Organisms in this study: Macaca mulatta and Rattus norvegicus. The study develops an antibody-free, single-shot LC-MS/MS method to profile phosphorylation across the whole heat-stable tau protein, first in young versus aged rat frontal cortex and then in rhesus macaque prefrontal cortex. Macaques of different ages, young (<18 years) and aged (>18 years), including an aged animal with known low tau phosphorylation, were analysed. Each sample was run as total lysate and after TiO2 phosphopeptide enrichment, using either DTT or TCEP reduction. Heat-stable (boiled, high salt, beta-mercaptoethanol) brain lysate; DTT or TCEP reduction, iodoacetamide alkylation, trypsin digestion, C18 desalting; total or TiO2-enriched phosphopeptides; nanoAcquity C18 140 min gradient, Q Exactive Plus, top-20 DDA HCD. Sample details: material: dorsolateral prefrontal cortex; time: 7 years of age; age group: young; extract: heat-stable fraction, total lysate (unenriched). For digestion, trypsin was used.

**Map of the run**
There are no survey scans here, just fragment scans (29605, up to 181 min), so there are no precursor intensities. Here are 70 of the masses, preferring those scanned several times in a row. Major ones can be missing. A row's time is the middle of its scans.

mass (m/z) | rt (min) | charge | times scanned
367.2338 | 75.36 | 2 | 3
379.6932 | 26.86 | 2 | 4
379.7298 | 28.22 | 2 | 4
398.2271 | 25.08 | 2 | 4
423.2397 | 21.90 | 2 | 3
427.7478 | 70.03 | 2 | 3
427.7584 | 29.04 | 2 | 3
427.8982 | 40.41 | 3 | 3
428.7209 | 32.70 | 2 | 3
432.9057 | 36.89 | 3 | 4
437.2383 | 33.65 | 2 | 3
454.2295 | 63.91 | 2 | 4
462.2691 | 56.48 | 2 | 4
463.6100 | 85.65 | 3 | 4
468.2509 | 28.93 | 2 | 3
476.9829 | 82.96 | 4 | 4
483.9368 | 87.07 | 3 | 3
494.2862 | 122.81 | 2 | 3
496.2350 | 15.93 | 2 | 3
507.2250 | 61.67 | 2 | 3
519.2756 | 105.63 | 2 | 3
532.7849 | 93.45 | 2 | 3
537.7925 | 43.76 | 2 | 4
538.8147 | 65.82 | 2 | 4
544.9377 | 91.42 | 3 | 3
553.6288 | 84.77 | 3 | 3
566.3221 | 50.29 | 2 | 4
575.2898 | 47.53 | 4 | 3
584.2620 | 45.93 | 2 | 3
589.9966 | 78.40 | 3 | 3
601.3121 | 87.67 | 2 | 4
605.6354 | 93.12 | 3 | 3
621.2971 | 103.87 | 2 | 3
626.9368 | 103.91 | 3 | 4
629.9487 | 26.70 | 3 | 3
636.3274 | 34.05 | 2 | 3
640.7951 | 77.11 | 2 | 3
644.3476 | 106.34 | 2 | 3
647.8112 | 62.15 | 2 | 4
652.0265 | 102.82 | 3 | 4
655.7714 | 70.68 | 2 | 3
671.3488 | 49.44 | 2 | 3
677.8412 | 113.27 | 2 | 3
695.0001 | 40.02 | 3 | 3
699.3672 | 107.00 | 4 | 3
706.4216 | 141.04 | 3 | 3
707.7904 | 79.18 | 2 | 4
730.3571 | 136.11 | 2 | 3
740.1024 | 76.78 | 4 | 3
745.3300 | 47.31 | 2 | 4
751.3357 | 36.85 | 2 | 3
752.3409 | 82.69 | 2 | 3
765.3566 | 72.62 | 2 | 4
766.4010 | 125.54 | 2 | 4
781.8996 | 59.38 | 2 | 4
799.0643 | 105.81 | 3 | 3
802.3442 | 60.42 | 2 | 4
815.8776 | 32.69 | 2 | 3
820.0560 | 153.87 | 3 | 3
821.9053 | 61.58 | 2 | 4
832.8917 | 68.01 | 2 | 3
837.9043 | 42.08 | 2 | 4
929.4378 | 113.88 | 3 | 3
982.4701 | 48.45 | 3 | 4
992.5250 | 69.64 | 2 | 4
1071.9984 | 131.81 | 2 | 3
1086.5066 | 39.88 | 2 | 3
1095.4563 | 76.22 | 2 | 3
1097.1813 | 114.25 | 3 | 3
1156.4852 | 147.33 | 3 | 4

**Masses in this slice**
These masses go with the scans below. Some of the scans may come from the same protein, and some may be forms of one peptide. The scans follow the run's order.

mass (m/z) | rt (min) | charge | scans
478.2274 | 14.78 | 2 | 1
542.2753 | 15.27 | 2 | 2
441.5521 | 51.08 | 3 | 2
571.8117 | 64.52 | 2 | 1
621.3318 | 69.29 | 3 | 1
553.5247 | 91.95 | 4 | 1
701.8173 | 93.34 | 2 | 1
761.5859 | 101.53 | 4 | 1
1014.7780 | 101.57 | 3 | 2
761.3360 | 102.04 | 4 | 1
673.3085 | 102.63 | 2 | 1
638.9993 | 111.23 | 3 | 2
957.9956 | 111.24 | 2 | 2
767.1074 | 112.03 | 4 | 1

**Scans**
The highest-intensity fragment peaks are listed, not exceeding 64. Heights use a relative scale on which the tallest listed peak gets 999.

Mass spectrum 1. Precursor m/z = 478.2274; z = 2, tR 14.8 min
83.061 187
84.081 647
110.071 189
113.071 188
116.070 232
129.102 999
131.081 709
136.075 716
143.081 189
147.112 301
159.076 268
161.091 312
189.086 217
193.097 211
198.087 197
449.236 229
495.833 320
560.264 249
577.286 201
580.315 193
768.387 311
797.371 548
Best match: ASGYQSSQK - 99%
Peak assignments: 129.102 (y1-H2O), 136.075 (immonium Y), 131.081 (a2), 84.081 (immonium K-NH3), 797.371 (y7), 147.112 (y1), 159.076 (b2), 560.264 (y5-NH3), 449.236 (y4), 577.286 (y5), 198.087 (b3-H2O)

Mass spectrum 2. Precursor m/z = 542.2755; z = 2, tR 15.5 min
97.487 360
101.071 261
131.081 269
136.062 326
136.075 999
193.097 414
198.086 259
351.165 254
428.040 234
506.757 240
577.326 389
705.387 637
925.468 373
Against scan 1, this peptide measures about 128.10 Da heavier. Shifted by that mass: that scan's y4 to 577.326 (y5 here), y5 to 705.387 (y6 here), y7 to 925.468 (y8 here).
Best match: ASGYQSSQKK - 90%
Peak assignments: 136.075 (immonium Y), 705.387 (y6), 577.326 (y5), 925.468 (y8), 131.081 (a2), 101.071 (immonium Q), 198.086 (b3-H2O), 506.757 (y9++)

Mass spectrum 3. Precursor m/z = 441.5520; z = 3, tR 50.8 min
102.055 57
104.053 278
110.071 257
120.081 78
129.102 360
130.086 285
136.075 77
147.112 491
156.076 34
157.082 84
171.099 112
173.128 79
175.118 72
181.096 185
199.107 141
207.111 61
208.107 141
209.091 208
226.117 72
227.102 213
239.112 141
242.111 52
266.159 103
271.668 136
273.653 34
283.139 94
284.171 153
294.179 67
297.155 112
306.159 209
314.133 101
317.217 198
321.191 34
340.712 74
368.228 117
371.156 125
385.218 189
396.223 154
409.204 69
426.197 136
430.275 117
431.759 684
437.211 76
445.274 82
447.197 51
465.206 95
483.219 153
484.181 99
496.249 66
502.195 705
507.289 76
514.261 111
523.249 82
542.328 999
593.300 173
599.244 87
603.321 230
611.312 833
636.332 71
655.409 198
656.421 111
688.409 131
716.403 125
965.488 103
Best match: MPESGPLPETHK - 99%
Peak assignments: 611.312 (y5), 502.195 (b5), 147.112 (y1), 129.102 (y1-H2O), 130.086 (y1-NH3), 104.053 (immonium M), 110.071 (immonium H), 306.159 (y5++), 385.218 (y3), 593.300 (y5-H2O), 284.171 (y2), 371.156 (int. PESG), 297.155 (y5-H2O++), 514.261 (y4), 266.159 (y2-H2O), 314.133 (int. PES), 484.181 (b5-H2O), 465.206 (int. PETH), 599.244 (b6), 496.249 (y4-H2O), 102.055 (immonium E), 242.111 (int. SGP)
Probable second peptide in the scan: QPLPQGIK (2+, m/z 440.77): 226.117 (b2), 317.217 (y3), 445.274 (y4), 542.328 (y5), 655.409 (y6)

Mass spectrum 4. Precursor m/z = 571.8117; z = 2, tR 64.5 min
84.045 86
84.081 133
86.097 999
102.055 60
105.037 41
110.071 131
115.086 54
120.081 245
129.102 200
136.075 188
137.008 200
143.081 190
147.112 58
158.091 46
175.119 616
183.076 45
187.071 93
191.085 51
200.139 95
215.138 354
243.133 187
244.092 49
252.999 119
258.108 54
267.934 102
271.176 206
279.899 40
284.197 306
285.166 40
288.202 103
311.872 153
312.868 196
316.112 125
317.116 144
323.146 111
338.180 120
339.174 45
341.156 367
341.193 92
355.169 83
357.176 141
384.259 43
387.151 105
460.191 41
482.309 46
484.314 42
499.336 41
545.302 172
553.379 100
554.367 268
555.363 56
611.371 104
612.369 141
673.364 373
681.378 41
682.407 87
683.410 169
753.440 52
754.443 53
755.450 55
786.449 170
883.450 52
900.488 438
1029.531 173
Best match: IENLQEQLR - 99%
Peak assignments: 86.097 (immonium L/I), 175.119 (y1), 900.488 (y7), 673.364 (y5), 215.138 (a2), 271.176 (y2-NH3), 243.133 (b2), 1029.531 (y8), 545.302 (y4), 786.449 (y6), 357.176 (b3), 288.202 (y2), 84.045 (immonium E-H2O), 102.055 (immonium E), 258.108 (int. QE), 244.092 (int. EN), 158.091 (y1-NH3)

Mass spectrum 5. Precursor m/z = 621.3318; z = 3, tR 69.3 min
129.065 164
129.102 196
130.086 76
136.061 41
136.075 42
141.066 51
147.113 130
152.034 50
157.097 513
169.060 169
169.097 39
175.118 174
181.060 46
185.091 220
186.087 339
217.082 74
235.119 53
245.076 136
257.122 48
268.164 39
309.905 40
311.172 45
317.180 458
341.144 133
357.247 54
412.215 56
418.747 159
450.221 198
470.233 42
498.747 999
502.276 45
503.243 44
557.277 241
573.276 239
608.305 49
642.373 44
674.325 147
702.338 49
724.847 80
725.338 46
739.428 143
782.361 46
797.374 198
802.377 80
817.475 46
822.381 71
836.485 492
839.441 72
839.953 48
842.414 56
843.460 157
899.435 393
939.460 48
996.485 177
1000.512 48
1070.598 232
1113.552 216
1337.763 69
Best match: SPPDQPAVPHPPPSTPIK - 90%
Peak assignments: 157.097 (a2), 836.485 (y8), 1070.598 (y10), 185.091 (b2), 129.102 (y1-H2O), 418.747 (y8++), 739.428 (y7), 341.144 (int. PDQ), 147.113 (y1), 130.086 (y1-NH3), 839.441 (y16++), 1337.763 (y13), 357.247 (y3), 608.305 (int. PDQPAV), 502.276 (int. PAVPH), 642.373 (y6), 268.164 (int. PAV)

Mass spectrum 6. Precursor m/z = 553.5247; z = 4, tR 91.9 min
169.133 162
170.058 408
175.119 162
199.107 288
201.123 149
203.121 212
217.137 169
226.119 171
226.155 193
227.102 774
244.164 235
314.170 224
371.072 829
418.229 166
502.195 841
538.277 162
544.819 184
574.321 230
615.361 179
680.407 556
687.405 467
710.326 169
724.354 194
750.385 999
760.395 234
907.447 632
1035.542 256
Relative to scan 3, the neutral mass is about 888.44 Da heavier. Shared peaks include scan 3's b5. Moved by the same mass, divided by the ion's charge: scan 3's y1 to 1035.542 (y10 here), y5++ to 750.385 (y14++ here).
Best match: MPESGPLPETHKFGEGVSSPK - 90%
Peak assignments: 750.385 (y14++), 502.195 (b5), 227.102 (int. PE), 907.447 (y9), 199.107 (int. PE-CO), 1035.542 (y10), 244.164 (y2), 760.395 (y8), 574.321 (y6), 314.170 (y3-NH3), 226.155 (y2-H2O), 418.229 (y4), 538.277 (y15+++)

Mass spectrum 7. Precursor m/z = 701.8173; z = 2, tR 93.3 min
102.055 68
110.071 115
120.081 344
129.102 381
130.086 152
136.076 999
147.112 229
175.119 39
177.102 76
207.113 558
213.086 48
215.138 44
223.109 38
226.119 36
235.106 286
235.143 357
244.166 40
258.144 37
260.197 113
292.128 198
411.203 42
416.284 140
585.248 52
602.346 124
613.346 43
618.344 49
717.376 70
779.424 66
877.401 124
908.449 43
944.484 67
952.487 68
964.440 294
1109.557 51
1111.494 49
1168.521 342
Best match: AYGFSC(cam)DGEGVLK - 99%
Peak assignments: 136.076 (immonium Y), 207.113 (a2), 129.102 (y1-H2O), 120.081 (immonium F), 1168.521 (y11), 964.440 (y9), 235.106 (b2), 147.112 (y1), 292.128 (b3), 130.086 (y1-NH3), 416.284 (y4), 602.346 (y6), 877.401 (y8), 260.197 (y2), 717.376 (y7), 102.055 (immonium E), 1111.494 (y10)

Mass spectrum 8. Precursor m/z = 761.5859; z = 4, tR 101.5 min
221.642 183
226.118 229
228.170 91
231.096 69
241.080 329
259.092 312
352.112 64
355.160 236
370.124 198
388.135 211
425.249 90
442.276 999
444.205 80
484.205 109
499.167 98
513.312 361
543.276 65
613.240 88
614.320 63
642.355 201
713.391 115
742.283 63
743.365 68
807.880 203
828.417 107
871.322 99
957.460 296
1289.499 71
Best match: GLPQEEEEEEEEEEEAAKEDAEAPGIR picked at isotope +1 - 90%
Peak assignments: 442.276 (y4), 513.312 (y5), 241.080 (int. EE-H2O), 259.092 (int. EE), 957.460 (y9), 355.160 (int. PQE), 226.118 (int. PQ), 388.135 (int. EEE), 807.880 (y15++), 642.355 (y6), 370.124 (int. EEE-H2O), 221.642 (y4++), 713.391 (y7), 484.205 (int. PQEE), 828.417 (y8), 425.249 (y4-NH3), 613.240 (int. PQEEE), 444.205 (int. AKED), 231.096 (int. EE-CO), 743.365 (y14++), 543.276 (y10++), 614.320 (y12++), 742.283 (int. PQEEEE)

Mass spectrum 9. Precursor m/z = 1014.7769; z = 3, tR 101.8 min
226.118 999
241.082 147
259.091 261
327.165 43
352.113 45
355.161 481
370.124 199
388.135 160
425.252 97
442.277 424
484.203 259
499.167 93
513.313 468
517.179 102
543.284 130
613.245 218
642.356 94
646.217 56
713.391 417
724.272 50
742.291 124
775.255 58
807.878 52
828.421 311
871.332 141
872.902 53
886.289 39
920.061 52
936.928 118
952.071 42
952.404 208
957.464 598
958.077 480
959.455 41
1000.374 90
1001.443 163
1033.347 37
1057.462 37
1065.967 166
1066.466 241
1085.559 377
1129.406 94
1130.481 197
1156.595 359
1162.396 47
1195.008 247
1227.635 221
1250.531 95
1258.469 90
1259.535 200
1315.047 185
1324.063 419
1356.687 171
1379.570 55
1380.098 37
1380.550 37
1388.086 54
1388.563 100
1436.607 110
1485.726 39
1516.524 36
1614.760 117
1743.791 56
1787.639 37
Best match: GLPQEEEEEEEEEEEAAKEDAEAPGIR - 99%
Peak assignments: 226.118 (int. PQ), 957.464 (y9), 355.161 (int. PQE), 958.077 (y25+++), 513.313 (y5), 442.277 (y4), 1324.063 (y23++), 713.391 (y7), 1085.559 (y10), 1156.595 (y11), 828.421 (y8), 259.091 (int. EE), 484.203 (int. PQEE), 1195.008 (y21++), 1066.466 (y19++ isotope), 1227.635 (y12), 613.245 (int. PQEEE), 1259.535 (y22++), 370.124 (int. EEE-H2O), 1130.481 (y20++), 1315.047 (y23-H2O++), 1356.687 (y13), 1065.967 (y19++), 1001.443 (y18++), 388.135 (int. EEE), 241.082 (int. EE-H2O), 543.284 (y10++), 742.291 (int. PQEEEE), 936.928 (y17++), 1614.760 (y15), 1436.607 (y25++), 517.179 (int. EEEE), 425.252 (y4-NH3), 1250.531 (y22-H2O++), 642.356 (y6), 1743.791 (y16), 1379.570 (y24-NH3++), 1388.086 (y24++), 807.878 (y15++), 1485.726 (y14), 1057.462 (y19-NH3++)

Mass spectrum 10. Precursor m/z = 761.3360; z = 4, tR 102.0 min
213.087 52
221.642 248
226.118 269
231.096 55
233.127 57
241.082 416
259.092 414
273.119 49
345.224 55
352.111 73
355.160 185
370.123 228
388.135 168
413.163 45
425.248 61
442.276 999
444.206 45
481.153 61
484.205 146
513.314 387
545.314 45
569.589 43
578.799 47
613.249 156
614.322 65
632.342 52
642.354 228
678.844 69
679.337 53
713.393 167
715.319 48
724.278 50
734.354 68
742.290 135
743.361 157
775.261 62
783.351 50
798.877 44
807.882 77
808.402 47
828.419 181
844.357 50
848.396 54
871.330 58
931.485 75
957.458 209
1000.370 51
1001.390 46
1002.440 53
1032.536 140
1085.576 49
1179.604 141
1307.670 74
The same neutral mass as scan 9, at another charge and at about the same time. Recurring here: that scan's y4, y5, y6, y7, y8, y9 and y15++.
Best match: GLPQEEEEEEEEEEEAAKEDAEAPGIR - 99%
Peak assignments: 442.276 (y4), 241.082 (int. EE-H2O), 259.092 (int. EE), 513.314 (y5), 226.118 (int. PQ), 221.642 (y4++), 370.123 (int. EEE-H2O), 642.354 (y6), 957.458 (y9), 355.160 (int. PQE), 828.419 (y8), 388.135 (int. EEE), 713.393 (y7), 743.361 (y14++), 613.249 (int. PQEEE), 484.205 (int. PQEE), 742.290 (int. PQEEEE), 807.882 (y15++), 678.844 (y13++), 734.354 (y14-H2O++), 614.322 (y12++), 425.248 (y4-NH3), 345.224 (y3), 231.096 (int. EE-CO), 783.351 (b7), 578.799 (y11++), 444.206 (int. AKED), 798.877 (y15-H2O++)

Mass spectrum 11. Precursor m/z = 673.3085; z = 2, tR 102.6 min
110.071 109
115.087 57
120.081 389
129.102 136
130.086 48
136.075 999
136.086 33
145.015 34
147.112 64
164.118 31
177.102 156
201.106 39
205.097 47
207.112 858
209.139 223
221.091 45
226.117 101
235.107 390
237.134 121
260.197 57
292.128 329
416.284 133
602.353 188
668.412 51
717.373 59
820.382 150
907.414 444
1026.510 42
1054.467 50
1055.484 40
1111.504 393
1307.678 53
Against scan 7, the neutral mass is about 57.02 Da lighter. Recurring here: that scan's b2, b3, y1, y2, y4, y6 and y7. Shifted by that mass: that scan's y8 to 820.382, y9 to 907.414, y11 to 1111.504.
Best match: AYGFSCDGEGVLK - 99%
Peak assignments: 136.075 (immonium Y), 207.112 (a2), 907.414 (y9), 1111.504 (y11), 235.107 (b2), 120.081 (immonium F), 292.128 (b3), 602.353 (y6), 177.102 (int. GF-CO), 820.382 (y8), 129.102 (y1-H2O), 416.284 (y4), 147.112 (y1), 717.373 (y7), 260.197 (y2), 130.086 (y1-NH3), 205.097 (int. GF), 221.091 (int. YG)

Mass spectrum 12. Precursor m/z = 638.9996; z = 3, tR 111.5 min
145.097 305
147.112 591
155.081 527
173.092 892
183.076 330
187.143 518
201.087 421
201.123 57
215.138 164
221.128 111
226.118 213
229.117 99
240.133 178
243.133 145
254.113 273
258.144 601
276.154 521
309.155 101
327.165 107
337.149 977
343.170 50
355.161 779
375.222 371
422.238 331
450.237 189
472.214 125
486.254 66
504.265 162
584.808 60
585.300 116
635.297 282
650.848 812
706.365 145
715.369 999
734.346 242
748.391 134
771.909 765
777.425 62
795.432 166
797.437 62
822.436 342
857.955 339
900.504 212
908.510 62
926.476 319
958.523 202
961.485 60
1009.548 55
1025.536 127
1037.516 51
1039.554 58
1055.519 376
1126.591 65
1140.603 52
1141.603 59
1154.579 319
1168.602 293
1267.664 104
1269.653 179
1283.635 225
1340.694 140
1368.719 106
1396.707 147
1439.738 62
Best match: EAATLEGERPLLMEVEK - 99%
Peak assignments: 715.369 (y12++), 173.092 (a2), 650.848 (y11++), 355.161 (b4-H2O), 771.909 (y13++), 258.144 (y2-H2O), 147.112 (y1), 276.154 (y2), 187.143 (int. TL-CO), 201.087 (b2), 375.222 (y3), 822.436 (y14++), 857.955 (y15++), 422.238 (y7-H2O++), 183.076 (b2-H2O), 254.113 (b3-H2O), 958.523 (y8), 215.138 (int. TL), 504.265 (y4), 706.365 (b13++), 243.133 (int. LE), 748.391 (y6), 472.214 (int. EGER), 309.155 (y5-H2O++), 229.117 (int. EV), 486.254 (b5), 201.123 (int. EV-CO), 343.170 (int. GER)

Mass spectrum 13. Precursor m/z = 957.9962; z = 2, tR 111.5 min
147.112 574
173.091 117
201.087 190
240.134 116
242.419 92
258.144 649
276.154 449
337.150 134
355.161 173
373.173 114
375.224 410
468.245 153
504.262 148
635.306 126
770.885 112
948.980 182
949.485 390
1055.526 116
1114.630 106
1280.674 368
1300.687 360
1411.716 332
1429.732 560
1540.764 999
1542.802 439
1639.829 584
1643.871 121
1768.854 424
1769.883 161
The same neutral mass as scan 12, in a different charge state and at about the same time. The peaks in common include scan 12's b2, y1, y2, y3 and y4.
Best match: EAATLEGERPLLMEVEK - 99%
Peak assignments: 1540.764 (b14), 258.144 (y2-H2O), 1639.829 (b15), 147.112 (y1), 1429.732 (y12), 276.154 (y2), 1542.802 (y13), 1768.854 (b16), 375.224 (y3), 949.485 (precursor-NH3++), 1280.674 (b12), 1300.687 (y11), 1411.716 (b13), 201.087 (b2), 948.980 (precursor-H2O++), 355.161 (b4-H2O), 468.245 (b5-H2O), 504.262 (y4), 635.306 (y5), 1643.871 (y14), 173.091 (a2), 373.173 (b4), 770.885 (b14++), 1114.630 (y9)

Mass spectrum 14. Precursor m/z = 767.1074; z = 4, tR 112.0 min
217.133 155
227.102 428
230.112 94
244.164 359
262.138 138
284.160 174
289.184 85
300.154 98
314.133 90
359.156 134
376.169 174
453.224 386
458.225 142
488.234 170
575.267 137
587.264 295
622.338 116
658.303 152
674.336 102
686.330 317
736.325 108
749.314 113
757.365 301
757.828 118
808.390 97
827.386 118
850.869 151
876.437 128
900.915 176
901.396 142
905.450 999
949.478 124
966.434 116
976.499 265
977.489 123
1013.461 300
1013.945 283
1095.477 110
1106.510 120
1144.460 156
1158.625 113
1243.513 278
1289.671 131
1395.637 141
Best match: unknown

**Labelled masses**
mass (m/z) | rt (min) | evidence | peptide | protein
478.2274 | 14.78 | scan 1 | ASGYQSSQK | HDGF
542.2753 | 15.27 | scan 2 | ASGYQSSQKK | HDGF
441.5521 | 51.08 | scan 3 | MPESGPLPETHK | VGF
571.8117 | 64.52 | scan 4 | IENLQEQLR | Erc2 (or a close relative)
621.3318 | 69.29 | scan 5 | SPPDQPAVPHPPPSTPIK | ADD1
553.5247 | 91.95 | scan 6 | MPESGPLPETHKFGEGVSSPK | VGF
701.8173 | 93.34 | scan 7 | AYGFSC(cam)DGEGVLK | Atn1
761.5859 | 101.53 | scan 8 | GLPQEEEEEEEEEEEAAKEDAEAPGIR picked at isotope +1 | HDGF
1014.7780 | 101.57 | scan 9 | GLPQEEEEEEEEEEEAAKEDAEAPGIR | HDGF
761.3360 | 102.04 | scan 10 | GLPQEEEEEEEEEEEAAKEDAEAPGIR | HDGF
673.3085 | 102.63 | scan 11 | AYGFSCDGEGVLK | Atn1
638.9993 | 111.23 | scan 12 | EAATLEGERPLLMEVEK | HDGF
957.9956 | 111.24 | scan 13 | EAATLEGERPLLMEVEK | HDGF
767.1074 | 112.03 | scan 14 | unknown | -

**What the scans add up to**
- Scans 1, 2, 8, 9, 10, 12 and 13: 4 peptides of Heparin binding growth factor (HDGF, H9EWD6). These scans cover residues 97-106, 181-197 and 209-235 of its 240 residues.
- Scans 3 and 6: 2 peptides of VGF nerve growth factor inducible (VGF, F6QHR1). These scans cover residues 235-255 of its 615 residues.